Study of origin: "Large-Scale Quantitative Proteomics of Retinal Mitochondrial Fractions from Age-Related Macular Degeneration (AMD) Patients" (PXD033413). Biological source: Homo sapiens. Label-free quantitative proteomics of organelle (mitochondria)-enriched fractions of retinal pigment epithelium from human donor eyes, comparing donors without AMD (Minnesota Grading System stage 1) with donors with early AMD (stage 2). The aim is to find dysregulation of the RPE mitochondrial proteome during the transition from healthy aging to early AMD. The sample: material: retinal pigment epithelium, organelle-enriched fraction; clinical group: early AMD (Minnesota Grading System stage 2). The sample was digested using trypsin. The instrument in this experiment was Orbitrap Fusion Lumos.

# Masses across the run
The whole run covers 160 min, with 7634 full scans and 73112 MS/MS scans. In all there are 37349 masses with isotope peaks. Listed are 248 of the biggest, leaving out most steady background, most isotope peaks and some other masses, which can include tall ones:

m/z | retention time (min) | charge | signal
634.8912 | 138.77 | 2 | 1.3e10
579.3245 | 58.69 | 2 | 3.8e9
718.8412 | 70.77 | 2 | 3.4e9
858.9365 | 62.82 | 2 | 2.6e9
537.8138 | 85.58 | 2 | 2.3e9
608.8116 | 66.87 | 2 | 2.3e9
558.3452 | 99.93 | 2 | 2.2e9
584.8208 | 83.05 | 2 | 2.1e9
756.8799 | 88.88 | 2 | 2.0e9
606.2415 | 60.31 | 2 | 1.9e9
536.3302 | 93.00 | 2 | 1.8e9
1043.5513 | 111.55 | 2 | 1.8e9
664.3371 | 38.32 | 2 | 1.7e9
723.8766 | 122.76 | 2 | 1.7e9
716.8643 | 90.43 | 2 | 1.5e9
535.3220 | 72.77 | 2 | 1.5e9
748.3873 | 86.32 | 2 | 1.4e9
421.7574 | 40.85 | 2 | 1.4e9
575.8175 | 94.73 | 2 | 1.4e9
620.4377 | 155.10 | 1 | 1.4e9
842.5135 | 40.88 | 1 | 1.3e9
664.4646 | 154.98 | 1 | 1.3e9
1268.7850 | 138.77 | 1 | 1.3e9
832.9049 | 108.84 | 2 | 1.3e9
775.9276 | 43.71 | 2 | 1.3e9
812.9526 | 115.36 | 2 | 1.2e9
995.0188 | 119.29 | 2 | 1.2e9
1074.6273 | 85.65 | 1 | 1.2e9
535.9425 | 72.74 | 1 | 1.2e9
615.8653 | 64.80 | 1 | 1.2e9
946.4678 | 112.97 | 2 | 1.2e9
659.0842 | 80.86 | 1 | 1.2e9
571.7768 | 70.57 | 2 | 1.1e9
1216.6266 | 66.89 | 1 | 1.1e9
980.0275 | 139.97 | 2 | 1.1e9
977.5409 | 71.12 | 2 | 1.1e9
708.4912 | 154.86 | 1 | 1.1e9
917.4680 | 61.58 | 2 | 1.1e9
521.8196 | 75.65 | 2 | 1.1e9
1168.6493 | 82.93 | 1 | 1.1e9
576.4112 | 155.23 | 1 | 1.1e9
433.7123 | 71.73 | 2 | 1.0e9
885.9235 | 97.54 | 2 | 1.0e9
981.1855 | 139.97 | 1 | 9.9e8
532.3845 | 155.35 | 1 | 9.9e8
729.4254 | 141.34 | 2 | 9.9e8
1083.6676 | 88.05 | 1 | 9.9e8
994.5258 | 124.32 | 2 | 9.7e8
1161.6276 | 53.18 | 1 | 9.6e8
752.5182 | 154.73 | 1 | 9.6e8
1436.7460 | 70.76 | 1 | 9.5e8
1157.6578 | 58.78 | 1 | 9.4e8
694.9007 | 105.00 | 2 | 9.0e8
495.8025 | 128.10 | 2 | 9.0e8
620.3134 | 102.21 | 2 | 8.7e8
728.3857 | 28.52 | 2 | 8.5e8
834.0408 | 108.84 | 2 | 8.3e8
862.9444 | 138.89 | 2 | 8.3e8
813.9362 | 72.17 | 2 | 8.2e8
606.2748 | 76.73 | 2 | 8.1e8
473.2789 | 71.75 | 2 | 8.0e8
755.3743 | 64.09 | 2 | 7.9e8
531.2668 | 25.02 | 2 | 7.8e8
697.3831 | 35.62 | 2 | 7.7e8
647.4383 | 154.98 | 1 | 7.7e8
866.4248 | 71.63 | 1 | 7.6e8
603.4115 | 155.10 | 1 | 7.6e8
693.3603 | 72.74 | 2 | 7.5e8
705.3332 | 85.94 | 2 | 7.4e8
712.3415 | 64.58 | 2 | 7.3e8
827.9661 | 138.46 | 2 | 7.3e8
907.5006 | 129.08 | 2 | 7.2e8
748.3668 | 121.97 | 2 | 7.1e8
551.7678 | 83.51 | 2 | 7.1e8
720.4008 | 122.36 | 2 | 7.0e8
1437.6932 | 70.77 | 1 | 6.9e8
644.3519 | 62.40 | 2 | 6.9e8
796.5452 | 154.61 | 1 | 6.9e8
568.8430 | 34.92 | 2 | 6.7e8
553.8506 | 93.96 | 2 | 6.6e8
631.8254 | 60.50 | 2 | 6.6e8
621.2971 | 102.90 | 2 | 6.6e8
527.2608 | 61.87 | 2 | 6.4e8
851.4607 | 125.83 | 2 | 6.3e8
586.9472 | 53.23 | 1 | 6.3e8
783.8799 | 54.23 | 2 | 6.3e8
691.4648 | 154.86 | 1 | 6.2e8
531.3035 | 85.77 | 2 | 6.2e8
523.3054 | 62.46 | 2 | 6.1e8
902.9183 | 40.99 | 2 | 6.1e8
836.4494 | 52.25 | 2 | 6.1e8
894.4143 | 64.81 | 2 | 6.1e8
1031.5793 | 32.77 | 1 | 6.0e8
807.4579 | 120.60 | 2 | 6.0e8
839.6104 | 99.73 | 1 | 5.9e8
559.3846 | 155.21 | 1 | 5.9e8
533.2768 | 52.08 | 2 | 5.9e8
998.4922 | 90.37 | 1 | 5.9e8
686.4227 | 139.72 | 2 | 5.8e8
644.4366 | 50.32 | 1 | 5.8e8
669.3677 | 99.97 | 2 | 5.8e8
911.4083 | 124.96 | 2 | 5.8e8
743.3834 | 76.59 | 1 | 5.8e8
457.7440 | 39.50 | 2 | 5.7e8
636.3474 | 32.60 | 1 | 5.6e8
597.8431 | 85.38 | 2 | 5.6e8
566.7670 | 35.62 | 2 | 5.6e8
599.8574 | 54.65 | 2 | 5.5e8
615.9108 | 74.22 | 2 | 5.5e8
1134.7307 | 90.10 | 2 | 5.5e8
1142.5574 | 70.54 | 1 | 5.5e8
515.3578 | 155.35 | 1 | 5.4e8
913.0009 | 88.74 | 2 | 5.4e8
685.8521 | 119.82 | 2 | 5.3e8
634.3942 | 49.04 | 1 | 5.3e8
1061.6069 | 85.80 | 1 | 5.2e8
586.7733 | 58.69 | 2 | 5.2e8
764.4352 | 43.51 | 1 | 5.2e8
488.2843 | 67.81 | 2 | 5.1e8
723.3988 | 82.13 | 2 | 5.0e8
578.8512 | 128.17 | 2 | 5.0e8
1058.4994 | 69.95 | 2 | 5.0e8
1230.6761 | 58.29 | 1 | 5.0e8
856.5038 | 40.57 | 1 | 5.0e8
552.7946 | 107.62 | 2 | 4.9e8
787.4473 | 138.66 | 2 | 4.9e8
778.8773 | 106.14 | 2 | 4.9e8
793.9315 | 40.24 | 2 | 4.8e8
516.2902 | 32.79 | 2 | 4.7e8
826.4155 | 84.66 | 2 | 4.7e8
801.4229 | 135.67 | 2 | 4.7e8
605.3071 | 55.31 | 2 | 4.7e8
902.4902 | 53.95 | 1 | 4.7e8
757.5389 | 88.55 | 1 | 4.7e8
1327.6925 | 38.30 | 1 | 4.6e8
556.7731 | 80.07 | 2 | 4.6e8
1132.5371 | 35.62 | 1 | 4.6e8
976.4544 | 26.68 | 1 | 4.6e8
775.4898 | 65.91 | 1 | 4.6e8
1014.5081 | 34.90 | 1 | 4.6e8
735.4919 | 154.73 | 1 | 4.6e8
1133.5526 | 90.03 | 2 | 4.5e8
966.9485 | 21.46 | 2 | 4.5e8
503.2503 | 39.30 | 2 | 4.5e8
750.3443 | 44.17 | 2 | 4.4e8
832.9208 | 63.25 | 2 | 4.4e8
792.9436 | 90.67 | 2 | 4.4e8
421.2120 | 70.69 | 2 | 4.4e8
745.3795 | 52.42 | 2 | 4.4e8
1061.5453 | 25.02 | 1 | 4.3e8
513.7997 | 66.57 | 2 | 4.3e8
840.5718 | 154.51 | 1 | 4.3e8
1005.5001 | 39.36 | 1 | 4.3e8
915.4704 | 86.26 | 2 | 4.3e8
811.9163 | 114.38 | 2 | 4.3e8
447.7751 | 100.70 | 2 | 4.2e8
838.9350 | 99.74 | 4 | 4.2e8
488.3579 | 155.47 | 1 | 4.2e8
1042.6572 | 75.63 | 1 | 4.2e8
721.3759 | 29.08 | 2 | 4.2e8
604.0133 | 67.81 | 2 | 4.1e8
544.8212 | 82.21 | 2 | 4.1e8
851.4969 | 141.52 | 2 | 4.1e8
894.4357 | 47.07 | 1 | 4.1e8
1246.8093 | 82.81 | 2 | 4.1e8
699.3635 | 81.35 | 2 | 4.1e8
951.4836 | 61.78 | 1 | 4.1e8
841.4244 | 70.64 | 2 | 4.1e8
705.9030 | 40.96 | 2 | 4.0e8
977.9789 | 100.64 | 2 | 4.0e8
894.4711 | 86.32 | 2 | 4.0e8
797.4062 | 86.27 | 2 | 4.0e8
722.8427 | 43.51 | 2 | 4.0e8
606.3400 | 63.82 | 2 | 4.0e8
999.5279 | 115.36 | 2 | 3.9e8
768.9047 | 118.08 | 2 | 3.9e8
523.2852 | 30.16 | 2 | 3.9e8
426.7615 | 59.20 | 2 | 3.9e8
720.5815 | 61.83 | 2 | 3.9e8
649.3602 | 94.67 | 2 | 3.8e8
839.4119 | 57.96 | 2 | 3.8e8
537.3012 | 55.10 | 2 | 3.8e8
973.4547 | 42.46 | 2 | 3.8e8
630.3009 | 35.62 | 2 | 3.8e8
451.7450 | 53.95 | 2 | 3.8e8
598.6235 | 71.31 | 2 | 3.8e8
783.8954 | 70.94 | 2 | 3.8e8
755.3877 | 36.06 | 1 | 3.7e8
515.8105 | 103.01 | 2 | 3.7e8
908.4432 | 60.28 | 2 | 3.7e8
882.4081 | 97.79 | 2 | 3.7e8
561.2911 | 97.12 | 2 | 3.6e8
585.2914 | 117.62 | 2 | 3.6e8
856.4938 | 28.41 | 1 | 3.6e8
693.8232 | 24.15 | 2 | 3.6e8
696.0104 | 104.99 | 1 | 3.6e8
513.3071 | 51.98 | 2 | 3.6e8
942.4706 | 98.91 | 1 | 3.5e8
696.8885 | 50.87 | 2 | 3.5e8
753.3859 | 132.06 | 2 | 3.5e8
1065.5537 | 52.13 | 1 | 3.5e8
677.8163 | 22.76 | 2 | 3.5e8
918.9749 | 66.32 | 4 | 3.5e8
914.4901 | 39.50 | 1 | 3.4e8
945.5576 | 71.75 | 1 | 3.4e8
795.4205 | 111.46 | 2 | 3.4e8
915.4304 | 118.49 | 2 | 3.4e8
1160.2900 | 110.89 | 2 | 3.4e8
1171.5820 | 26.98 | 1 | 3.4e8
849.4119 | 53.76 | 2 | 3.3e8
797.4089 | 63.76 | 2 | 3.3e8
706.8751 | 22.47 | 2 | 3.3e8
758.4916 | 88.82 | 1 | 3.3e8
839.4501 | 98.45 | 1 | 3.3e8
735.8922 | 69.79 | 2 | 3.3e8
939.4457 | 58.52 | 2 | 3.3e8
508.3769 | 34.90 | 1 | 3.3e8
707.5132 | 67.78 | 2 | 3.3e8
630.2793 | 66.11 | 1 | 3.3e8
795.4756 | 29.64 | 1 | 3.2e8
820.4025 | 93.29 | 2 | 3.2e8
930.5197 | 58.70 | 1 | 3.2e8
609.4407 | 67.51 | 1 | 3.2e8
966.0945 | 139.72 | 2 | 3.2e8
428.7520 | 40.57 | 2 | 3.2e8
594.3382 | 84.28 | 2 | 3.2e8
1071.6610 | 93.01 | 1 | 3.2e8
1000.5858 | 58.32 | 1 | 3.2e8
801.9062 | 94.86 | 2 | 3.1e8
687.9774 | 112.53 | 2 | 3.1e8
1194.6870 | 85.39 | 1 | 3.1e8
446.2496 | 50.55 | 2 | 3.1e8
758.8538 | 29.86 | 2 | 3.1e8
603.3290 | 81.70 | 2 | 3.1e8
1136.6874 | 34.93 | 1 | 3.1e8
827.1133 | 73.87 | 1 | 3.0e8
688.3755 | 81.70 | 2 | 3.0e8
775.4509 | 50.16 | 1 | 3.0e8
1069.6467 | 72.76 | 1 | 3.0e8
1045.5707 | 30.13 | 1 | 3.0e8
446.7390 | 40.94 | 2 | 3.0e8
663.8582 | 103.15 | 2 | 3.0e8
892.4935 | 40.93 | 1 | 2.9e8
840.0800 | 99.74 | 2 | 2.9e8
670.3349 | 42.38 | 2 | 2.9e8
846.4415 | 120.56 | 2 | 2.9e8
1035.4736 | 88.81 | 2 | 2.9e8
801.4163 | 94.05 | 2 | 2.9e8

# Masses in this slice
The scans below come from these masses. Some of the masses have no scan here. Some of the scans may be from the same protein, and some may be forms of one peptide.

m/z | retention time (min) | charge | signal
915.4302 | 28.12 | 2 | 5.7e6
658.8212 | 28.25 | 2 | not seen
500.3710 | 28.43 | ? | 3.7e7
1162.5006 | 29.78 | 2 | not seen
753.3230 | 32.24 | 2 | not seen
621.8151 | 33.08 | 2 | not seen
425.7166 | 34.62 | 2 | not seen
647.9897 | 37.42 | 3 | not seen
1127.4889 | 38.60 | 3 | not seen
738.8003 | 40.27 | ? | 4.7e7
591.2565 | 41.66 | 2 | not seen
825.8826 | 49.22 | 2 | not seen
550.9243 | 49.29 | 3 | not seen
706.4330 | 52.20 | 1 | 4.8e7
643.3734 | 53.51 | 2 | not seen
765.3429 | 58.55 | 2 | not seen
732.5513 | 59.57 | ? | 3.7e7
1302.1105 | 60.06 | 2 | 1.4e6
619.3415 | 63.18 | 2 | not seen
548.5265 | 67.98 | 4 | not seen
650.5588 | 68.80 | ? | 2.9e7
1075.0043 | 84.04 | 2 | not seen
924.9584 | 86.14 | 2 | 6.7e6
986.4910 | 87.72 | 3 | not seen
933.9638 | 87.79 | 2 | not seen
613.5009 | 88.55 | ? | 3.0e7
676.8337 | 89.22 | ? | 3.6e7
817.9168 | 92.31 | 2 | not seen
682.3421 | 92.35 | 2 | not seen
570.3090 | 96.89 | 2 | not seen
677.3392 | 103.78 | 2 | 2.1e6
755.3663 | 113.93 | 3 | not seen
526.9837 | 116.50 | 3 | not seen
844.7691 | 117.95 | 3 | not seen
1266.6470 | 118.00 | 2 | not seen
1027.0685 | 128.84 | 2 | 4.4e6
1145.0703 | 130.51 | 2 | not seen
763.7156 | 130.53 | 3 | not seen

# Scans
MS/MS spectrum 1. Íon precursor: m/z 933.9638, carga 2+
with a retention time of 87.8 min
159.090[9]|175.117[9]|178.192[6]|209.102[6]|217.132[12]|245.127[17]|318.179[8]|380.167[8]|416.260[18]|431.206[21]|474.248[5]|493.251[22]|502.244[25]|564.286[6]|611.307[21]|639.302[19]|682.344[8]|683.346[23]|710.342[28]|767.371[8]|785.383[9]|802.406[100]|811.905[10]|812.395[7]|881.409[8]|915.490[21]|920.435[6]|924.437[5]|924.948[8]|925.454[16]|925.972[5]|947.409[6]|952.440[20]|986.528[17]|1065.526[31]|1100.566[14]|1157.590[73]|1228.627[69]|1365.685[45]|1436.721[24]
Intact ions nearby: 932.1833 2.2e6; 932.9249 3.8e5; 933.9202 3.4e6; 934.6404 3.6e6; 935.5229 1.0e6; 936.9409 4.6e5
What it could be: {"PFWAHAGNAIPSSDQIR": "99%"}
Peak identities:
m/z 159.090: W immonium
m/z 175.117: y1
m/z 209.102: internal AH
m/z 217.132: a2
m/z 245.127: b2
m/z 380.167: internal HAGN
m/z 416.260: y3
m/z 431.206: b3
m/z 474.248: a4
m/z 502.244: b4
m/z 611.307: a5
m/z 639.302: b5
m/z 682.344: a6
m/z 683.346: y13^2
m/z 710.342: b6
m/z 767.371: b7
m/z 785.383: y7-NH3
m/z 802.406: y7
m/z 811.905: y15^2
m/z 881.409: b8
m/z 915.490: y8
m/z 924.948: precursor-H2O^2
m/z 925.454: precursor-NH3^2
m/z 952.440: b9
m/z 986.528: y9
m/z 1065.526: b10
m/z 1100.566: y10
m/z 1157.590: y11
m/z 1228.627: y12
m/z 1365.685: y13
m/z 1436.721: y14

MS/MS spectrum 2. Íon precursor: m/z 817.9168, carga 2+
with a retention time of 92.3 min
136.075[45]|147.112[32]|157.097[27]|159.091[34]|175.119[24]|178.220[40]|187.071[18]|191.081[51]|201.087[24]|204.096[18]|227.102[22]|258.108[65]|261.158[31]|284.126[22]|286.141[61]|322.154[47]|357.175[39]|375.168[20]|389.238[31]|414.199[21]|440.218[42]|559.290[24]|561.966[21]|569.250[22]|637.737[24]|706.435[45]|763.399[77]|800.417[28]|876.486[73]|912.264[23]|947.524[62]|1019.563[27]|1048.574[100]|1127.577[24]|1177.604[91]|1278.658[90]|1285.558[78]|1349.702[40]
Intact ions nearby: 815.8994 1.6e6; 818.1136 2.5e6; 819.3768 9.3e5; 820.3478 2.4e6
What it could be: {"VGEATETALTC(+57.02)LVE(+14.02)K": "85%", "anything else": "15%"}
Peak identities:
m/z 147.112: y1
m/z 157.097: b2
m/z 187.071: internal GE
m/z 201.087: internal EA
m/z 258.108: internal GEA
m/z 286.141: b3
m/z 357.175: b4
m/z 375.168: internal LTC(+57.02)
m/z 389.238: y3
m/z 440.218: b5-H2O
m/z 569.250: b6-H2O
m/z 763.399: y6
m/z 876.486: y7
m/z 947.524: y8
m/z 1048.574: y9
m/z 1177.604: y10
m/z 1278.658: y11
m/z 1349.702: y12

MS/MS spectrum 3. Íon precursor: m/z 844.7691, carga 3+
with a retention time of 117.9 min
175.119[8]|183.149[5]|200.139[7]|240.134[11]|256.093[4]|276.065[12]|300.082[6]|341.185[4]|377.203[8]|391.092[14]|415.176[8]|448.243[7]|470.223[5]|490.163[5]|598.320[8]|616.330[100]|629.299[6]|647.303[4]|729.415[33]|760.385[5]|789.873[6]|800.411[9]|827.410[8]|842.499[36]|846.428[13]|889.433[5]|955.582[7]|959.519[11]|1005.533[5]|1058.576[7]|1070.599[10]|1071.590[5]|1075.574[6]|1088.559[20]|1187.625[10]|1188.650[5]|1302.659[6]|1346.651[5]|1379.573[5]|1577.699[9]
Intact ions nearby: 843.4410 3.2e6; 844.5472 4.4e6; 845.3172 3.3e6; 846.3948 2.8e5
What it could be: {"AKPYEGSILEVDC(+57.02)DILIPAATEK": "99%"}
Peak identities:
m/z 200.139: b2
m/z 240.134: internal PAA
m/z 276.065: internal DC(+57.02)
m/z 377.203: y3
m/z 391.092: internal DC(+57.02)D
m/z 448.243: y4
m/z 470.223: internal PAATE
m/z 490.163: internal VDC(+57.02)D
m/z 598.320: y6-H2O
m/z 616.330: y6
m/z 629.299: b6-NH3
m/z 647.303: internal PYEGSI
m/z 729.415: y7
m/z 842.499: y8
m/z 846.428: b8
m/z 955.582: y9
m/z 959.519: b9
m/z 1070.599: y10
m/z 1088.559: b10
m/z 1187.625: b11
m/z 1302.659: b12
m/z 1577.699: b14

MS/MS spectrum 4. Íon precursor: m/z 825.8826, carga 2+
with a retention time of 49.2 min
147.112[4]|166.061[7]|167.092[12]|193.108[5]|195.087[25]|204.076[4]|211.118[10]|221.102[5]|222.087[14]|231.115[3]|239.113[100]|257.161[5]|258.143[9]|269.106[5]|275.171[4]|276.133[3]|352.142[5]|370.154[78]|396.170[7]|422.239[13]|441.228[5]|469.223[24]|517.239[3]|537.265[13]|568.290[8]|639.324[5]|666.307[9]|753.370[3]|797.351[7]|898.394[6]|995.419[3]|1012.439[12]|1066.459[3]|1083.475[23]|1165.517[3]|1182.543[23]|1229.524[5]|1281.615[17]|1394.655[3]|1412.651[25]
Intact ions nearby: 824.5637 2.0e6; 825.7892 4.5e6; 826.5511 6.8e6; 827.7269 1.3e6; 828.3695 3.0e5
What it could be: {"THMVVANTMEDFQK": "99%"}
Peak identities:
m/z 147.112: y1
m/z 211.118: a2
m/z 221.102: b2-H2O
m/z 231.115: internal MV
m/z 239.113: b2
m/z 257.161: y2-H2O
m/z 258.143: y2-NH3
m/z 269.106: internal HM
m/z 275.171: y2
m/z 276.133: internal FQ
m/z 352.142: b3-H2O
m/z 370.154: b3
m/z 422.239: y3
m/z 441.228: a4
m/z 469.223: b4
m/z 537.265: y4
m/z 568.290: b5
m/z 639.324: b6
m/z 666.307: y5
m/z 753.370: b7
m/z 797.351: y6
m/z 898.394: y7
m/z 995.419: y8-NH3
m/z 1012.439: y8
m/z 1066.459: y9-NH3
m/z 1083.475: y9
m/z 1165.517: y10-NH3
m/z 1182.543: y10
m/z 1229.524: b11
m/z 1281.615: y11
m/z 1412.651: y12

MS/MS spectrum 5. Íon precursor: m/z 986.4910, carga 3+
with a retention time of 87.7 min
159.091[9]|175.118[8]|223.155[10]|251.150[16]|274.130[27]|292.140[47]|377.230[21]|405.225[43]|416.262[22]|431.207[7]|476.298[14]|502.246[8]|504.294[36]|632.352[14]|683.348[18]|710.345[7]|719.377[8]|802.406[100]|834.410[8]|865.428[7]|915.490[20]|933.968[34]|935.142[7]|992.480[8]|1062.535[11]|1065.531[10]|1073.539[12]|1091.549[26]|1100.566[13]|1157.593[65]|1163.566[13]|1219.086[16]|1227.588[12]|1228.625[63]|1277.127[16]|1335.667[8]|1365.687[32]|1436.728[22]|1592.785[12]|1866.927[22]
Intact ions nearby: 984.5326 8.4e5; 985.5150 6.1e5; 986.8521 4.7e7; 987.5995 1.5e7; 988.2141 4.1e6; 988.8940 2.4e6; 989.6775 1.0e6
Compared with scan 1, this peptide measures about 1090.54 Da heavier. Shared peaks include scan 1's y7, y8, y10, y11, y12, y13, y13^2 and y14. Moved by the same mass: scan 1's b2 to 1335.667 (b13 here), b4 to 1592.785 (b15 here).
What it could be: {"GPHLVQSDGTVPFWAHAGNAIPSSDQIR": "99%"}
Peak identities:
m/z 159.091: W immonium
m/z 175.118: y1
m/z 223.155: internal HL-CO
m/z 251.150: internal HL
m/z 274.130: b3-H2O
m/z 292.140: b3
m/z 377.230: a4
m/z 405.225: b4
m/z 416.262: y3
m/z 431.207: internal PFW
m/z 476.298: a5
m/z 502.246: internal PFWA
m/z 504.294: b5
m/z 632.352: b6
m/z 683.348: y13^2
m/z 710.345: internal PFWAHA
m/z 719.377: b7
m/z 802.406: y7
m/z 834.410: b8
m/z 865.428: b16^2
m/z 915.490: y8
m/z 933.968: y17^2
m/z 935.142: y26^3
m/z 992.480: b10
m/z 1062.535: y20^2
m/z 1073.539: b11-H2O
m/z 1091.549: b11
m/z 1100.566: y10
m/z 1157.593: y11
m/z 1163.566: y22^2
m/z 1219.086: y23-NH3^2
m/z 1227.588: y23^2
m/z 1228.625: y12
m/z 1277.127: y24^2
m/z 1335.667: b13
m/z 1365.687: y13
m/z 1436.728: y14
m/z 1592.785: b15
m/z 1866.927: y17

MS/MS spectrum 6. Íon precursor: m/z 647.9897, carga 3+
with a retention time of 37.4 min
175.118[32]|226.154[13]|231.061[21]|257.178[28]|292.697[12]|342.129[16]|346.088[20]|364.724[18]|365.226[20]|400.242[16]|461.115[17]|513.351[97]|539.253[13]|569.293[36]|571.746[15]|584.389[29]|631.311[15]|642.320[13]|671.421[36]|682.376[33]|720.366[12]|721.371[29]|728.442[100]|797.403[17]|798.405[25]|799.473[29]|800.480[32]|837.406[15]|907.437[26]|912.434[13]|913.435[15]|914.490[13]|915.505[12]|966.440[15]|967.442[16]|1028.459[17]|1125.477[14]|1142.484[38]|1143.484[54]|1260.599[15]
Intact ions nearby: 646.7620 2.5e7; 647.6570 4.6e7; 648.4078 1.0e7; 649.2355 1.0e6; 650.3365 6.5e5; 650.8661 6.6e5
What it could be: no reliable match

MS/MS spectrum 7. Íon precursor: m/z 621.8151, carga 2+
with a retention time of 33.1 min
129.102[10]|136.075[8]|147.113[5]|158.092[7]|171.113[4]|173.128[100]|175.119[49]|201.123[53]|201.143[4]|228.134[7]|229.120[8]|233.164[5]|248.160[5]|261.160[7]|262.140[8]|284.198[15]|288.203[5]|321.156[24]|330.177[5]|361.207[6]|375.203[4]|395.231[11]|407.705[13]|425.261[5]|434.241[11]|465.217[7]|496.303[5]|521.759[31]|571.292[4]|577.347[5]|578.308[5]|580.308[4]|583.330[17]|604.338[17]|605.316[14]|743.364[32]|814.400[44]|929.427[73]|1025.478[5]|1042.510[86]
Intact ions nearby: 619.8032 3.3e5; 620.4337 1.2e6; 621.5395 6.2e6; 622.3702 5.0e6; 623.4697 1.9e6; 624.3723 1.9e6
What it could be: {"TVLDAC(+57.02)SAHIR": "99%"}
Peak identities:
m/z 158.092: y1-NH3
m/z 173.128: a2
m/z 175.119: y1
m/z 201.123: b2
m/z 229.120: internal LD
m/z 288.203: y2
m/z 407.705: y7^2
m/z 425.261: y3
m/z 465.217: y8^2
m/z 496.303: y4
m/z 521.759: y9^2
m/z 571.292: y10^2
m/z 583.330: y5
m/z 743.364: y6
m/z 814.400: y7
m/z 929.427: y8
m/z 1025.478: y9-NH3
m/z 1042.510: y9

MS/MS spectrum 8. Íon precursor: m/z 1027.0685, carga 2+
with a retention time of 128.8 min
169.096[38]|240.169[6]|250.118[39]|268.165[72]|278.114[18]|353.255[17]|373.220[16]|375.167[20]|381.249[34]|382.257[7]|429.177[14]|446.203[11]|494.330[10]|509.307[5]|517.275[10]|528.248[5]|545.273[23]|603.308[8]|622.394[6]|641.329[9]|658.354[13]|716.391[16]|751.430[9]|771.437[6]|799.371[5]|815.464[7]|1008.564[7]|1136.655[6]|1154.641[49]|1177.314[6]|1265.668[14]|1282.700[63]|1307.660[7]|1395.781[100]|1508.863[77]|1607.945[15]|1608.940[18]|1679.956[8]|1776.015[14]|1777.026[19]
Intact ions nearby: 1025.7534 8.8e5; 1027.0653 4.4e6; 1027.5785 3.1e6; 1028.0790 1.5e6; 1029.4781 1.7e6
What it could be: {"NYPAVIIQEPLVLTEPTR": "99%"}
Peak identities:
m/z 169.096: internal PA
m/z 250.118: a2
m/z 268.165: internal PAV
m/z 278.114: b2
m/z 373.220: y3
m/z 375.167: b3
m/z 381.249: internal PAVI
m/z 429.177: b4-NH3
m/z 446.203: b4
m/z 494.330: internal PAVII
m/z 517.275: a5
m/z 528.248: b5-NH3
m/z 545.273: b5
m/z 603.308: y5
m/z 622.394: internal PAVIIQ
m/z 641.329: b6-NH3
m/z 658.354: b6
m/z 716.391: y6
m/z 771.437: b7
m/z 815.464: y7
m/z 1008.564: y9-NH3
m/z 1154.641: y10
m/z 1265.668: y11-NH3
m/z 1282.700: y11
m/z 1395.781: y12
m/z 1508.863: y13
m/z 1607.945: y14
m/z 1608.940: y14 iso1
m/z 1776.015: y16
m/z 1777.026: y16 iso1

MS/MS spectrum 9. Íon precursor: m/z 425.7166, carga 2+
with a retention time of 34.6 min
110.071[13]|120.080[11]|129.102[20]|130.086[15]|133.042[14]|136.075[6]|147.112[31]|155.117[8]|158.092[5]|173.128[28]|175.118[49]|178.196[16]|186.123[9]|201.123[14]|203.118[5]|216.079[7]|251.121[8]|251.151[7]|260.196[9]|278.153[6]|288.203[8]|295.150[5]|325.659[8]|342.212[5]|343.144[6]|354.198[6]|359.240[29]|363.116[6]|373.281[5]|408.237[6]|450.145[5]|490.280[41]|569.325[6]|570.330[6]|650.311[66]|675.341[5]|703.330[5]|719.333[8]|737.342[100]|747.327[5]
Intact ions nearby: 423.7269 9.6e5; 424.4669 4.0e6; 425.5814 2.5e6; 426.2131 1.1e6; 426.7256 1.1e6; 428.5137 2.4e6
What it could be: {"LSC(+57.02)MAIR": "99%"}
Peak identities:
m/z 133.042: C(cam) immonium
m/z 158.092: y1-NH3
m/z 173.128: a2
m/z 175.118: y1
m/z 201.123: b2
m/z 288.203: y2
m/z 325.659: y5^2
m/z 342.212: y3-NH3
m/z 343.144: b3-H2O
m/z 359.240: y3
m/z 363.116: internal C(+57.02)MA
m/z 450.145: internal SC(+57.02)MA
m/z 490.280: y4
m/z 650.311: y5
m/z 719.333: y6-H2O
m/z 737.342: y6

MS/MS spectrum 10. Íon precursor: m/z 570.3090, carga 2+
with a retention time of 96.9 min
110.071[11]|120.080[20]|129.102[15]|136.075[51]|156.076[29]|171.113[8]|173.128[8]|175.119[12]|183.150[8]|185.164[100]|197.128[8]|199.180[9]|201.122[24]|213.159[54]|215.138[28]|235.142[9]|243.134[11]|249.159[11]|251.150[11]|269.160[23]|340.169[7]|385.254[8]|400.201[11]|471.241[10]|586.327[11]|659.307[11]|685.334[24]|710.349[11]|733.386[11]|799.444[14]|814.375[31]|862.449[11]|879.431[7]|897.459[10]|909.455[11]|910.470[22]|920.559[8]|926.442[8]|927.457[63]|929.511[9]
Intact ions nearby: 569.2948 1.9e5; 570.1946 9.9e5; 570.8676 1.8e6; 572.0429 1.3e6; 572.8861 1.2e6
What it could be: {"VILEDVAMLH": "99%"}
Peak identities:
m/z 110.071: H immonium
m/z 156.076: y1
m/z 171.113: internal VA
m/z 185.164: a2
m/z 213.159: b2
m/z 215.138: internal LE-CO
m/z 243.134: internal LE
m/z 251.150: y2-H2O
m/z 269.160: y2
m/z 400.201: y3
m/z 471.241: y4
m/z 685.334: y6
m/z 814.375: y7
m/z 909.455: y8-H2O
m/z 927.457: y8

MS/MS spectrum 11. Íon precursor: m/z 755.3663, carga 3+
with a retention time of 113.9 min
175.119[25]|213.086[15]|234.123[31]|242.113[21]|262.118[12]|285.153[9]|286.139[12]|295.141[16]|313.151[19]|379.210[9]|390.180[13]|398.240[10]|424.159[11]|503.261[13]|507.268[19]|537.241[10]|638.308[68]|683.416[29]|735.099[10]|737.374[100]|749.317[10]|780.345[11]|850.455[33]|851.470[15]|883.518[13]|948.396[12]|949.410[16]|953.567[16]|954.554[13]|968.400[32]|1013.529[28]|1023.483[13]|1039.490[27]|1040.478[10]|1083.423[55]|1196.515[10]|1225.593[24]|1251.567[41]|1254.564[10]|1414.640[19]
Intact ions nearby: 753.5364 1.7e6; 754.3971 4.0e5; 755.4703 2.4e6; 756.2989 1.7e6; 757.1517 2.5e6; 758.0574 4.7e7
What it could be: {"NFQIIHGNDPDYIVMQFGR": "99%"}
Peak identities:
m/z 175.119: y1
m/z 213.086: internal DP
m/z 234.123: a2
m/z 262.118: b2
m/z 379.210: y3
m/z 390.180: b3
m/z 424.159: internal HGND
m/z 503.261: b4
m/z 507.268: y4
m/z 638.308: y5
m/z 737.374: y6
m/z 850.455: y7
m/z 1013.529: y8
m/z 1039.490: b9
m/z 1225.593: y10
m/z 1251.567: b11
m/z 1414.640: b12

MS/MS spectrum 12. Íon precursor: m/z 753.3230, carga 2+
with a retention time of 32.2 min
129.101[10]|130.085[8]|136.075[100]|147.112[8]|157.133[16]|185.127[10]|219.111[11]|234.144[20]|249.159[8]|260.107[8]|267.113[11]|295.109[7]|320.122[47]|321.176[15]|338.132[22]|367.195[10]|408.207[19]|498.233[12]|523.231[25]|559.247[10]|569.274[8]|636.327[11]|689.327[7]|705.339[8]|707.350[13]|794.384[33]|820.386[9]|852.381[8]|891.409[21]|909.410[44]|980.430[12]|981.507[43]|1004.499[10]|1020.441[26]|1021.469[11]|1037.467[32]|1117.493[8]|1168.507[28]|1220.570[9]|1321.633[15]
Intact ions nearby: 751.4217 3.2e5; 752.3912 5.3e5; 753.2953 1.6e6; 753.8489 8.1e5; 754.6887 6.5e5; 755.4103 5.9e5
What it could be: {"SSYMQDSAIDSSSK": "99%"}
Peak identities:
m/z 129.101: y1-H2O
m/z 130.085: y1-NH3
m/z 136.075: Y immonium
m/z 147.112: y1
m/z 157.133: internal AI-CO
m/z 185.127: internal AI
m/z 234.144: y2
m/z 260.107: internal MQ
m/z 267.113: internal YM-CO
m/z 295.109: internal YM
m/z 320.122: b3-H2O
m/z 321.176: y3
m/z 338.132: b3
m/z 408.207: y4
m/z 523.231: y5
m/z 707.350: y7
m/z 794.384: y8
m/z 909.410: y9
m/z 1020.441: y10-NH3
m/z 1037.467: y10
m/z 1168.507: y11

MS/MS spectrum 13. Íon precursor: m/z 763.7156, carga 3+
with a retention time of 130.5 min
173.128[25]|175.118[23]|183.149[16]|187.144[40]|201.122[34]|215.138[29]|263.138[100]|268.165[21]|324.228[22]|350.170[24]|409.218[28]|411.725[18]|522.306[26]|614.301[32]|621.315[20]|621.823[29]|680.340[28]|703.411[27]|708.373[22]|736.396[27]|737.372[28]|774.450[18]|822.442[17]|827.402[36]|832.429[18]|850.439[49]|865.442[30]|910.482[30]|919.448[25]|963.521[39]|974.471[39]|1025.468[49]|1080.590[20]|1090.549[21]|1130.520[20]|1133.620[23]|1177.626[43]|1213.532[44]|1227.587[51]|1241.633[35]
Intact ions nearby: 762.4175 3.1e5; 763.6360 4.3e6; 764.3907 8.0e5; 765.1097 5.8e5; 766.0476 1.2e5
What it could be: {"LGDHLNSILLGMC(+57.02)EDVIYAR": "99%"}
Peak identities:
m/z 175.118: y1
m/z 409.218: y3
m/z 522.306: y4
m/z 736.396: y6
m/z 822.442: a8
m/z 832.429: b8-H2O
m/z 850.439: b8
m/z 865.442: y7
m/z 963.521: b9
m/z 1025.468: y8
m/z 1133.620: b11
m/z 1213.532: y10

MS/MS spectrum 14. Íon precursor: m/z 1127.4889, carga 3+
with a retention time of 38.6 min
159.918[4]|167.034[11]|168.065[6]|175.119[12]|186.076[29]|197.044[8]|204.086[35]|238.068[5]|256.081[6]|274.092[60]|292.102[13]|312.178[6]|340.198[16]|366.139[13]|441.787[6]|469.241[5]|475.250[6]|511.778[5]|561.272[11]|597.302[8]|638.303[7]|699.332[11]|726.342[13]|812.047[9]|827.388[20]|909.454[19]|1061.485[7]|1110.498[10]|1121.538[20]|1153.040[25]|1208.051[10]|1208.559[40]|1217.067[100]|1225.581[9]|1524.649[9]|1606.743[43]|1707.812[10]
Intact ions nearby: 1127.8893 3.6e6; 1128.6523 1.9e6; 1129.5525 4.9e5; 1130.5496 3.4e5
What it could be: {"GAPNKEETPATESPDTGLYYHR + O-linked sugar of composition HexNAc1Hex1NeuAc2 (+947.323 Da) (site open)": "90%"}
Peak identities:
m/z 168.065: oxonium HexNAc-2H2O
m/z 175.119: y1
m/z 186.076: oxonium HexNAc-H2O
m/z 204.086: oxonium HexNAc
m/z 274.092: oxonium NeuAc-H2O
m/z 292.102: oxonium NeuAc
m/z 312.178: y2
m/z 340.198: internal PNK
m/z 366.139: oxonium HexHexNAc
m/z 469.241: internal PNKE
m/z 561.272: y9^2
m/z 597.302: b6
m/z 638.303: y4
m/z 699.332: internal PNKEET
m/z 726.342: b7
m/z 827.388: b8
m/z 909.454: y7
m/z 1061.485: b20^2
m/z 1121.538: y9
m/z 1153.040: y20^2
m/z 1208.559: y10
m/z 1217.067: Y0^2
m/z 1225.581: b12
m/z 1606.743: y14
m/z 1707.812: y15

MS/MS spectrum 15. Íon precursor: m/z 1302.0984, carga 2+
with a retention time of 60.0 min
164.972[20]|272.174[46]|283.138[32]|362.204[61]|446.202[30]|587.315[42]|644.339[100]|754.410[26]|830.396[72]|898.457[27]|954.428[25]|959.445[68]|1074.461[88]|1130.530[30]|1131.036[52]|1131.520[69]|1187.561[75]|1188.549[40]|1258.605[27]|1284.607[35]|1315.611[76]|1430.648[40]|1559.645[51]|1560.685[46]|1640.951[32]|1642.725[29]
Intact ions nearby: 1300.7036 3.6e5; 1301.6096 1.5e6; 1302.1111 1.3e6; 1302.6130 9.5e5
What it could be: none found
Seems to contain ions of: ILGGPAYDQQEDGALDEGEGPQSQK, 2+, precursor 1301.60. Ions: y3 362.204, y5 587.315, y6 644.339, y8 830.396, y9 959.445, y11 1187.561, y13 1315.611, y14 1430.648

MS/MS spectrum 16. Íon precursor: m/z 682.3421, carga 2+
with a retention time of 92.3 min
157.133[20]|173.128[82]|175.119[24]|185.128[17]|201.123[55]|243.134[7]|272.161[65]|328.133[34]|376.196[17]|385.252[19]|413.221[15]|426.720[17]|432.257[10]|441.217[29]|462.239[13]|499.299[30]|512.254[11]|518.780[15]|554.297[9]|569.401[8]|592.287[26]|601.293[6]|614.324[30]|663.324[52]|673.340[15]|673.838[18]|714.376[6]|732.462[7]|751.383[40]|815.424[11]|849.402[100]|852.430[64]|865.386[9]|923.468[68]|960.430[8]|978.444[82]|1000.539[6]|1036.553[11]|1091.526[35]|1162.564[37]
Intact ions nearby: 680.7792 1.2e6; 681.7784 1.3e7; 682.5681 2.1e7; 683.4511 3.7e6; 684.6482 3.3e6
What it could be: {"C(+39.99)LALATHDNPLR": "75%", "anything else": "25%"}
Peak identities:
m/z 157.133: internal LA-CO
m/z 175.119: y1
m/z 185.128: internal LA
m/z 328.133: b3
m/z 376.196: y6^2
m/z 385.252: y3
m/z 413.221: a4
m/z 426.720: y7^2
m/z 441.217: b4
m/z 462.239: y8^2
m/z 499.299: y4
m/z 512.254: b5
m/z 518.780: y9^2
m/z 554.297: y10^2
m/z 614.324: y5
m/z 673.340: precursor-H2O^2
m/z 673.838: precursor-H2O^2 iso1
m/z 751.383: y6
m/z 852.430: y7
m/z 865.386: b8
m/z 923.468: y8
m/z 1036.553: y9

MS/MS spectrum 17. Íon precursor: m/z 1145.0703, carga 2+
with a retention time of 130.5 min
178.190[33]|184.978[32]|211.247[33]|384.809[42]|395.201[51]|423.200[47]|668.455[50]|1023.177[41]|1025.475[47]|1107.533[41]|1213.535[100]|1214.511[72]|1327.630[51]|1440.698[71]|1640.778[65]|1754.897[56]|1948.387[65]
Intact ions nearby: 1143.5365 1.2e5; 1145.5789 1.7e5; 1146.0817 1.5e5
What it could be: {"LGDHLNSILLGMC(+57.02)EDVIYAR": "60%", "anything else": "40%"}
Peak identities:
m/z 395.201: a4
m/z 423.200: b4
m/z 1025.475: y8
m/z 1213.535: y10

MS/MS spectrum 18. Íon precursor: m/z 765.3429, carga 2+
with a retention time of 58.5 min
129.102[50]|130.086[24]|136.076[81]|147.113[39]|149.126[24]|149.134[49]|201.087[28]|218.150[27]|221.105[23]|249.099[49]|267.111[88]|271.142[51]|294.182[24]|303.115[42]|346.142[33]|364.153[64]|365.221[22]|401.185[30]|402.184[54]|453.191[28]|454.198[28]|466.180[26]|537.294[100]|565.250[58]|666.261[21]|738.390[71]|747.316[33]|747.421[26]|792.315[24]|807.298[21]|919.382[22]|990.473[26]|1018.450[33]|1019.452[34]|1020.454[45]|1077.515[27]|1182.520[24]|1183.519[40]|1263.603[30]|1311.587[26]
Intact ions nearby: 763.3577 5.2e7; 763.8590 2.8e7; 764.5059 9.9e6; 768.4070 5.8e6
What it could be: {"EHWSHDPFEAFK": "99%"}
Peak identities:
m/z 129.102: y1-H2O
m/z 130.086: y1-NH3
m/z 147.113: y1
m/z 249.099: b2-H2O
m/z 267.111: b2
m/z 294.182: y2
m/z 365.221: y3
m/z 453.191: b3
m/z 738.390: y6
m/z 792.315: b6
m/z 990.473: y8
m/z 1077.515: y9
m/z 1263.603: y10

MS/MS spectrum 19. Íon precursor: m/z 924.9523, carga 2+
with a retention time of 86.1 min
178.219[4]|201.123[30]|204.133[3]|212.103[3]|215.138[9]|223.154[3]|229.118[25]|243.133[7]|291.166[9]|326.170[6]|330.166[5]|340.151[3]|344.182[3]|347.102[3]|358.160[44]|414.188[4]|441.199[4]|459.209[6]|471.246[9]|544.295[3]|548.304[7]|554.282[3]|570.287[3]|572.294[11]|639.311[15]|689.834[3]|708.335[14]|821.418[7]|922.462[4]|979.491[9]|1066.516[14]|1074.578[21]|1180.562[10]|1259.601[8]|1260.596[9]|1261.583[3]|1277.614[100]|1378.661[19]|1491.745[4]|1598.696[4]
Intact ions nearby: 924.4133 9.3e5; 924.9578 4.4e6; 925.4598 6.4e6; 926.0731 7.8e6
What it could be: {"DLELTPNSGTLC(+57.02)GSLSGK": "99%"}
Peak identities:
m/z 201.123: a2
m/z 204.133: y2
m/z 212.103: internal PN
m/z 215.138: internal LT
m/z 229.118: b2
m/z 243.133: internal LE
m/z 291.166: y3
m/z 326.170: internal ELT-H2O
m/z 330.166: a3
m/z 340.151: b3-H2O
m/z 344.182: internal ELT
m/z 358.160: b3
m/z 471.246: b4
m/z 544.295: a5
m/z 548.304: y6
m/z 554.282: b5-H2O
m/z 570.287: internal PNSGTL
m/z 572.294: b5
m/z 639.311: y13^2
m/z 689.834: y14^2
m/z 708.335: y7
m/z 821.418: y8
m/z 922.462: y9
m/z 979.491: y10
m/z 1066.516: y11
m/z 1180.562: y12
m/z 1259.601: y13-H2O
m/z 1260.596: y13-NH3
m/z 1277.614: y13
m/z 1378.661: y14
m/z 1491.745: y15

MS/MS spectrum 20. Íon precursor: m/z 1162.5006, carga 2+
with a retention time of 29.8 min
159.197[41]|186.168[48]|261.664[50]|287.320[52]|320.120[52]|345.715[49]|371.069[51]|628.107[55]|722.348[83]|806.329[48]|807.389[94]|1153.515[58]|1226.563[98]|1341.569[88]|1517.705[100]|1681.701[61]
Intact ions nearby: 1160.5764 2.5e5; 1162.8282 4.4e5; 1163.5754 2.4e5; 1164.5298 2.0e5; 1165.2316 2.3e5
What it could be: {"SSYMQDSAIDSSSKDHHWSR": "60%", "anything else": "40%"}
Peak identities:
m/z 320.120: b3-H2O
m/z 722.348: y5
m/z 1153.515: precursor-H2O^2
m/z 1226.563: y10
m/z 1341.569: y11

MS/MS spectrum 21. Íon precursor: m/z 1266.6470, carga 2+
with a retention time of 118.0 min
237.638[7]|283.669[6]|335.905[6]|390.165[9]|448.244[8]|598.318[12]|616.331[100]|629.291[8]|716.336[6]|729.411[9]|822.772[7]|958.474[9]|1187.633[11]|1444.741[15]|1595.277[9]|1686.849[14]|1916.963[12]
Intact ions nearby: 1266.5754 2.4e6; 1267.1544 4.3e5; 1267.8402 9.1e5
Same neutral mass as scan 3, in a different charge state and at about the same time. The peaks in common include that scan's b11, y4, y6 and y7.
What it could be: {"AKPYEGSILEVDC(+57.02)DILIPAATEK": "90%"}
Peak identities:
m/z 390.165: internal PYE
m/z 448.244: y4
m/z 598.318: y6-H2O
m/z 616.331: y6
m/z 629.291: b6-NH3
m/z 716.336: b7-NH3
m/z 729.411: y7
m/z 1187.633: b11
m/z 1444.741: y13
m/z 1686.849: y15
m/z 1916.963: b17

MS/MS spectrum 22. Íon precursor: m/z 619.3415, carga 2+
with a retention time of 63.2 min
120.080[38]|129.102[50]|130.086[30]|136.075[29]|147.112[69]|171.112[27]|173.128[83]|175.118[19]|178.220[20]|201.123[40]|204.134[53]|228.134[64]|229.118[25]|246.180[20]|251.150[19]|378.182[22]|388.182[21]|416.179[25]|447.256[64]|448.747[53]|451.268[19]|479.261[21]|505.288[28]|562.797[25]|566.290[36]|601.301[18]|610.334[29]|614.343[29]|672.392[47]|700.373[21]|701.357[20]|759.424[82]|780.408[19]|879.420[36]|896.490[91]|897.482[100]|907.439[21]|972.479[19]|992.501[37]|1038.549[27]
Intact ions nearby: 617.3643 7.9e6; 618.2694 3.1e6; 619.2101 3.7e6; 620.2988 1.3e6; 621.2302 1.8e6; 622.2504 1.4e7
What it could be: {"DLSSFVTKNVK": "90%"}
Peak identities:
m/z 120.080: F immonium
m/z 129.102: y1-H2O
m/z 130.086: y1-NH3
m/z 147.112: y1
m/z 201.123: a2
m/z 229.118: b2
m/z 246.180: y2
m/z 505.288: y9^2
m/z 610.334: precursor-H2O^2
m/z 992.501: b9

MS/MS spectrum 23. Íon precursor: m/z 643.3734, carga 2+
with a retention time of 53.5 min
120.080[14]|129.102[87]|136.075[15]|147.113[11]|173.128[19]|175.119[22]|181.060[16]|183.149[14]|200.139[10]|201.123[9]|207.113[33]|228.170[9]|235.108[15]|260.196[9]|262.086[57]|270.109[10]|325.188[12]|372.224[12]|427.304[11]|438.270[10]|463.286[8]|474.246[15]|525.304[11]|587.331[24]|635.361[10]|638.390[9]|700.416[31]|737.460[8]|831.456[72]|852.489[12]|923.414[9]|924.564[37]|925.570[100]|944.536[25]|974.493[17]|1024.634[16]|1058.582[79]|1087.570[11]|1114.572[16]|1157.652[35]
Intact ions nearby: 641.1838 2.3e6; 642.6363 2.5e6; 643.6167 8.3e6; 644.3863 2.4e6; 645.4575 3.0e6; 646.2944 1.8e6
What it could be: {"KVNIMLLNGQR": "99%"}
Peak identities:
m/z 175.119: y1
m/z 228.170: b2
m/z 325.188: b3-NH3
m/z 438.270: b4-NH3
m/z 474.246: y4
m/z 587.331: y5
m/z 700.416: y6
m/z 831.456: y7
m/z 944.536: y8
m/z 1058.582: y9
m/z 1157.652: y10
Likely co-fragmented peptide: ATDFDVLSYKK, 2+, precursor 643.83. Ions: y1 147.113, y4 525.304, y5 638.390, y6 737.460, y7 852.489

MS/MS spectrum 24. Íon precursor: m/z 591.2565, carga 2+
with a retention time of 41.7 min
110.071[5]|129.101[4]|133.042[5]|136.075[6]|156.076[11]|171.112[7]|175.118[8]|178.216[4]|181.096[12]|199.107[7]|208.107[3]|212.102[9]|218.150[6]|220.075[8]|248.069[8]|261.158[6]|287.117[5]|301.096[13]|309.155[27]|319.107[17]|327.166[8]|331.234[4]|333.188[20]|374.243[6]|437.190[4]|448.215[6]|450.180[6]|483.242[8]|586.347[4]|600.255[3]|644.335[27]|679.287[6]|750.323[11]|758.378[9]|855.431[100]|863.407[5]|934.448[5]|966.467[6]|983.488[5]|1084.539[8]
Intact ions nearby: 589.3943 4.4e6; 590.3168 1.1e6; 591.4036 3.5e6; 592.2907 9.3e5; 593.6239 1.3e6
What it could be: {"C(+57.02)SALATQYMH": "99%"}
Peak identities:
m/z 110.071: H immonium
m/z 133.042: a1
m/z 136.075: Y immonium
m/z 156.076: y1
m/z 220.075: a2
m/z 248.069: b2
m/z 287.117: y2
m/z 301.096: b3-H2O
m/z 319.107: b3
m/z 450.180: y3
m/z 679.287: y5
m/z 750.323: y6
m/z 863.407: y7
m/z 934.448: y8

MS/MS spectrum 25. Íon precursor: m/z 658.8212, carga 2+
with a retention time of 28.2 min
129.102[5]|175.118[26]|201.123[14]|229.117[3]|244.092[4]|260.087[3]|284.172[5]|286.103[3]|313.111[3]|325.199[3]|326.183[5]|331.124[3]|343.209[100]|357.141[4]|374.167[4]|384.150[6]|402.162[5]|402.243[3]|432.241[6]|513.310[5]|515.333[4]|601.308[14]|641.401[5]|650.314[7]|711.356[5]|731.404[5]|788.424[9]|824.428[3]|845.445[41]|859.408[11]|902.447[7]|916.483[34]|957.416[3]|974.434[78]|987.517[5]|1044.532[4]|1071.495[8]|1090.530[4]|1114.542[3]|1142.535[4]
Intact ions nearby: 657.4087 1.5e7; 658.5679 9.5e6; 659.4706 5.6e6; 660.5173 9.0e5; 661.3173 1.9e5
What it could be: {"DISC(+57.02)LNRDPAR": "99%"}
Peak identities:
m/z 175.118: y1
m/z 201.123: a2
m/z 229.117: b2
m/z 325.199: y3-H2O
m/z 326.183: y3-NH3
m/z 343.209: y3
m/z 601.308: y10^2
m/z 650.314: precursor-NH3^2
m/z 711.356: y6-NH3
m/z 824.428: y7-NH3
m/z 859.408: b7
m/z 957.416: b8-NH3
m/z 974.434: b8
m/z 1071.495: b9
m/z 1142.535: b10

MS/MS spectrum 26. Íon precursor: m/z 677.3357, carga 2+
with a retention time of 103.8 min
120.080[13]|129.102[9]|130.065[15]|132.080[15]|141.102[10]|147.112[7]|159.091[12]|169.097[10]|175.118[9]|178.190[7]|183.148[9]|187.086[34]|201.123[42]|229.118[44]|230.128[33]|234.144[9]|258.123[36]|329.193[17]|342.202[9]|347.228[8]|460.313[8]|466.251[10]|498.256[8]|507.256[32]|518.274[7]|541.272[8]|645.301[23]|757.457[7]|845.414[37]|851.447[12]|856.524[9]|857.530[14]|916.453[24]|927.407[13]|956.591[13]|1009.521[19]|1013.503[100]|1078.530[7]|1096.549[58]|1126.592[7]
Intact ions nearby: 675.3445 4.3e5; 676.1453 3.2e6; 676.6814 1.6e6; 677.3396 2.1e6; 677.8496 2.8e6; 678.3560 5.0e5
What it could be: {"AWSGTFDELLSK": "99%"}
Peak identities:
m/z 120.080: F immonium
m/z 129.102: y1-H2O
m/z 147.112: y1
m/z 159.091: W immonium
m/z 230.128: a2
m/z 234.144: y2
m/z 258.123: b2
m/z 347.228: y3
m/z 460.313: y4
m/z 851.447: y7
m/z 1009.521: y9
m/z 1078.530: y10-H2O
m/z 1096.549: y10

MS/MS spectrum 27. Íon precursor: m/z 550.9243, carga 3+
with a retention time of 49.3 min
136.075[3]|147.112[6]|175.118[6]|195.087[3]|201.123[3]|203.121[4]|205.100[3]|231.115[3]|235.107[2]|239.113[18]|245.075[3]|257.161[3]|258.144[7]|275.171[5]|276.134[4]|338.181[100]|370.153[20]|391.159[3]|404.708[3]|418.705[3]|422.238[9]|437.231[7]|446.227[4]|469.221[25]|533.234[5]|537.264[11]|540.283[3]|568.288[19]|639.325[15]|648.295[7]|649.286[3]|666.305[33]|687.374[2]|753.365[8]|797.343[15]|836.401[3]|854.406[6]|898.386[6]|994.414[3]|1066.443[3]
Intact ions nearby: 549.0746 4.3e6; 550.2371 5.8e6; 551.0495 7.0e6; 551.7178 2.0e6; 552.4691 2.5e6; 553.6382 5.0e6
Same neutral mass as scan 4, in a different charge state and at about the same time. The peaks in common include scan 4's b7, y1, y2, y3, y4, y5, y6 and y7.
What it could be: {"THMVVANTMEDFQK": "99%"}
Peak identities:
m/z 147.112: y1
m/z 203.121: internal MV-CO
m/z 231.115: internal MV
m/z 239.113: b2
m/z 245.075: internal ED
m/z 257.161: y2-H2O
m/z 258.144: y2-NH3
m/z 275.171: y2
m/z 276.134: internal FQ
m/z 370.153: b3
m/z 391.159: internal DFQ
m/z 418.705: b8-H2O^2
m/z 422.238: y3
m/z 469.221: b4
m/z 533.234: y9-H2O^2
m/z 537.264: y4
m/z 568.288: b5
m/z 639.325: b6
m/z 648.295: y5-H2O
m/z 649.286: y5-NH3
m/z 666.305: y5
m/z 753.365: b7
m/z 797.343: y6
m/z 836.401: b8-H2O
m/z 854.406: b8
m/z 898.386: y7
m/z 1066.443: y9-NH3

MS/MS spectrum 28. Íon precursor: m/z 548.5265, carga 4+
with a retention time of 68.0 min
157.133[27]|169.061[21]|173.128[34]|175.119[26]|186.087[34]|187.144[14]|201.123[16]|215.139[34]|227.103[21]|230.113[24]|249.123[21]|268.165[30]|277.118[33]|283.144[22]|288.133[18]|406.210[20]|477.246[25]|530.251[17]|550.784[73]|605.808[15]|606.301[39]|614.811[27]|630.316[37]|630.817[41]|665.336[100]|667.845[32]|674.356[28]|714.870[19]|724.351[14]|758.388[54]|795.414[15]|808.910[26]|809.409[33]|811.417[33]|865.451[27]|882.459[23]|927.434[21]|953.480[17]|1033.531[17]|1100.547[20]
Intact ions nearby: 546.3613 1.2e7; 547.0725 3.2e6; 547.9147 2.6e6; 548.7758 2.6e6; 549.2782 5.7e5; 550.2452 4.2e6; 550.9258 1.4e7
What it could be: {"ANFELTSVTQFAAHQENKR": "99%"}
Peak identities:
m/z 169.061: b2-NH3
m/z 173.128: internal VT-CO
m/z 175.119: y1
m/z 186.087: b2
m/z 187.144: internal LT-CO
m/z 201.123: internal VT
m/z 215.139: internal LT
m/z 230.113: internal TQ
m/z 249.123: internal FE-CO
m/z 277.118: internal FE
m/z 406.210: y6^2
m/z 477.246: y8^2
m/z 550.784: y9^2
m/z 605.808: y10-H2O^2
m/z 606.301: y10-NH3^2
m/z 614.811: y10^2
m/z 665.336: y11^2
m/z 674.356: y5
m/z 714.870: y12^2
m/z 758.388: y13^2
m/z 808.910: y14^2
m/z 809.409: y14^2 iso1
m/z 811.417: y6
m/z 865.451: y15^2
m/z 882.459: y7
m/z 953.480: y8
m/z 1100.547: y9

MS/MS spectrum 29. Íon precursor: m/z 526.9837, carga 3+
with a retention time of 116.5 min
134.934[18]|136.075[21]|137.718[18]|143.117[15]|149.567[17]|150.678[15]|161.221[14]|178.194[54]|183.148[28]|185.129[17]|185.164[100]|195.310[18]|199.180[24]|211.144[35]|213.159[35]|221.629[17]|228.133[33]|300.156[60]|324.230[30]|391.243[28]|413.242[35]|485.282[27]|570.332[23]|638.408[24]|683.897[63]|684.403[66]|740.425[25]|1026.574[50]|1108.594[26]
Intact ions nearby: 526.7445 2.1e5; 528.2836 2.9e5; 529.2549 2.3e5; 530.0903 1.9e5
What it could be: {"VLGGLLGGHSLAIMLK": "90%"}
Peak identities:
m/z 185.164: a2
m/z 213.159: b2
m/z 228.133: internal LGG
m/z 485.282: y9^2
m/z 570.332: y11^2
m/z 683.897: y14^2
m/z 684.403: y14^2 iso1
m/z 1026.574: y10

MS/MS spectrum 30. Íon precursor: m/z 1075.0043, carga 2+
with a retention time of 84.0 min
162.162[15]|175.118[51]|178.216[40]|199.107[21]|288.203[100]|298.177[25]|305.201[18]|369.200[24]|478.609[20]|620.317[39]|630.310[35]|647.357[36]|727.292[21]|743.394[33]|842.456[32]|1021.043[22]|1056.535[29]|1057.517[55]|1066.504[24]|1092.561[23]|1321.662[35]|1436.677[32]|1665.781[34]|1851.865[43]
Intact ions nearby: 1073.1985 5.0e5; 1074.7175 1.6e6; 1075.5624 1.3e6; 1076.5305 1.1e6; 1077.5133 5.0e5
What it could be: {"TPVWNDDTQSYVLNFHGR": "99%"}
Peak identities:
m/z 175.118: y1
m/z 199.107: b2
m/z 298.177: b3
m/z 369.200: y3
m/z 630.310: y5
m/z 743.394: y6
m/z 842.456: y7
m/z 1066.504: precursor-NH3^2
m/z 1092.561: y9
m/z 1321.662: y11
m/z 1436.677: y12
m/z 1665.781: y14
m/z 1851.865: y15

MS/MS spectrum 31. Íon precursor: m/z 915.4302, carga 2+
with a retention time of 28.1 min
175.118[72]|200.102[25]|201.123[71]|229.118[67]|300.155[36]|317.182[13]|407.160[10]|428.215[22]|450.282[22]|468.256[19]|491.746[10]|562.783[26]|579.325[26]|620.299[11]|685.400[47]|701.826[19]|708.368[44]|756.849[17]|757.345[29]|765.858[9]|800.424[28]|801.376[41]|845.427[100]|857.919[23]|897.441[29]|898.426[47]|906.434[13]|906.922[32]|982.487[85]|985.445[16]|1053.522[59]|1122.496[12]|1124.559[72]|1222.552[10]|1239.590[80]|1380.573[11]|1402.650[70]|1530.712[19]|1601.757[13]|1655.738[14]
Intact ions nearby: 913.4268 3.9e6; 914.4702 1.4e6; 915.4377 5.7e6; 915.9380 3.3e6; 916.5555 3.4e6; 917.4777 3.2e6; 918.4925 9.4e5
What it could be: {"DLAQYDAAHHEEFKR": "99%"}
Peak identities:
m/z 175.118: y1
m/z 200.102: internal AQ
m/z 201.123: a2
m/z 229.118: b2
m/z 300.155: b3
m/z 407.160: internal QYD
m/z 428.215: b4
m/z 450.282: y3
m/z 491.746: y7^2
m/z 562.783: y9^2
m/z 579.325: y4
m/z 620.299: y10^2
m/z 701.826: y11^2
m/z 708.368: y5
m/z 756.849: y12-H2O^2
m/z 757.345: y12-NH3^2
m/z 765.858: y12^2
m/z 801.376: y13^2
m/z 845.427: y6
m/z 857.919: y14^2
m/z 906.434: precursor-H2O^2
m/z 906.922: precursor-NH3^2
m/z 982.487: y7
m/z 985.445: b9
m/z 1053.522: y8
m/z 1122.496: b10
m/z 1124.559: y9
m/z 1222.552: y10-NH3
m/z 1239.590: y10
m/z 1380.573: b12
m/z 1402.650: y11
m/z 1530.712: y12
m/z 1601.757: y13
m/z 1655.738: b14

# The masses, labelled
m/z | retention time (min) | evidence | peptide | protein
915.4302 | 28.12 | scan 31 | DLAQYDAAHHEEFKR | NUCB1
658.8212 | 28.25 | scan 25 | DISC(+57.02)LNRDPAR | TIMM50
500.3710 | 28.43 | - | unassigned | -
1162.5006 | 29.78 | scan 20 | SSYMQDSAIDSSSKDHHWSR (uncertain) | PTPN13, if the peptide is right
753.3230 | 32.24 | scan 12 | SSYMQDSAIDSSSK | PTPN13
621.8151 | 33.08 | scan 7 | TVLDAC(+57.02)SAHIR | PTPN13
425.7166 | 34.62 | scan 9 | LSC(+57.02)MAIR | BTD
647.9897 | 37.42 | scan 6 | unassigned | -
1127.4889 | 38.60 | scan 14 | GAPNKEETPATESPDTGLYYHR with O-linked sugar of composition HexNAc1Hex1NeuAc2 (+947.323 Da) (unlocalised) | NUCB1
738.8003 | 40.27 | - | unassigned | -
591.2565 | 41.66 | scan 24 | C(+57.02)SALATQYMH | CHCHD3
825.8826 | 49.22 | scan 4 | THMVVANTMEDFQK | EPRS1
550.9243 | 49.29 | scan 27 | THMVVANTMEDFQK | EPRS1
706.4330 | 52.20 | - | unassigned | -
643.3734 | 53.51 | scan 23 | KVNIMLLNGQR | PTPN13
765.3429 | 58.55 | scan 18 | EHWSHDPFEAFK | ACY1
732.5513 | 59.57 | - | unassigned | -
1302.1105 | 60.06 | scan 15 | unassigned | -
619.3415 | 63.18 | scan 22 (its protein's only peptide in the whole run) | DLSSFVTKNVK | KIF3C (rests on one peptide)
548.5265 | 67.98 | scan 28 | ANFELTSVTQFAAHQENKR | APPL2
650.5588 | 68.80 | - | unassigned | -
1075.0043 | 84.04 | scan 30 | TPVWNDDTQSYVLNFHGR | TUB
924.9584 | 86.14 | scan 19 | DLELTPNSGTLC(+57.02)GSLSGK | MPP2
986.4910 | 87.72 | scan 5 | GPHLVQSDGTVPFWAHAGNAIPSSDQIR | LMAN1
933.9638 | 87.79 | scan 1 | PFWAHAGNAIPSSDQIR | LMAN1
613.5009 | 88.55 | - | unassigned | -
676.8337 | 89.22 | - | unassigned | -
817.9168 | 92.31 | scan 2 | VGEATETALTC(+57.02)LVE(+14.02)K | ATP2A2 (or a close relative)
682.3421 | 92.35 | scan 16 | C(+39.99)LALATHDNPLR (uncertain) | ATP2A2, if the peptide is right
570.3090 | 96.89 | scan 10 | VILEDVAMLH | EPRS1
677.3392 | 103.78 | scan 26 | AWSGTFDELLSK | SLC7A2
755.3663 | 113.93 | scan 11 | NFQIIHGNDPDYIVMQFGR | TUB
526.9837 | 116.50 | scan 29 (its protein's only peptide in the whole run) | VLGGLLGGHSLAIMLK | EDEM3 (rests on one peptide)
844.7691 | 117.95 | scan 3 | AKPYEGSILEVDC(+57.02)DILIPAATEK | GLUD2
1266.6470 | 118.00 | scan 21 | AKPYEGSILEVDC(+57.02)DILIPAATEK | GLUD2
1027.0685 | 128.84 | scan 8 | NYPAVIIQEPLVLTEPTR | DMGDH
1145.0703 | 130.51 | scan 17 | LGDHLNSILLGMC(+57.02)EDVIYAR (uncertain) | PTPN13, if the peptide is right
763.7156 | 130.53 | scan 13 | LGDHLNSILLGMC(+57.02)EDVIYAR | PTPN13

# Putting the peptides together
- Scans 1 and 5: 2 peptides of Protein ERGIC-53 (LMAN1, P49257). These scans cover residues 54-81 of its 510 residues.
- Scans 4, 10 and 27: 2 peptides of Bifunctional glutamate/proline--tRNA ligase (EPRS1, P07814). These scans cover residues 251-260 and 1422-1435 of its 1512 residues.
- Scans 7, 12, 13 and 23: 4 peptides of Tyrosine-protein phosphatase non-receptor type 13 (PTPN13, Q12923). These scans cover residues 124-143, 148-158, 573-583 and 1203-1216 of its 2485 residues. Scans 17 and 20 may belong here too.
- Scans 11 and 30: 2 peptides of Tubby protein homolog (TUB, P50607). These scans cover residues 429-446 and 454-472 of its 506 residues.
- Scans 14 and 31: 2 peptides of Nucleobindin-1 (NUCB1, Q02818). These scans cover residues 32-53 and 164-178 of its 461 residues.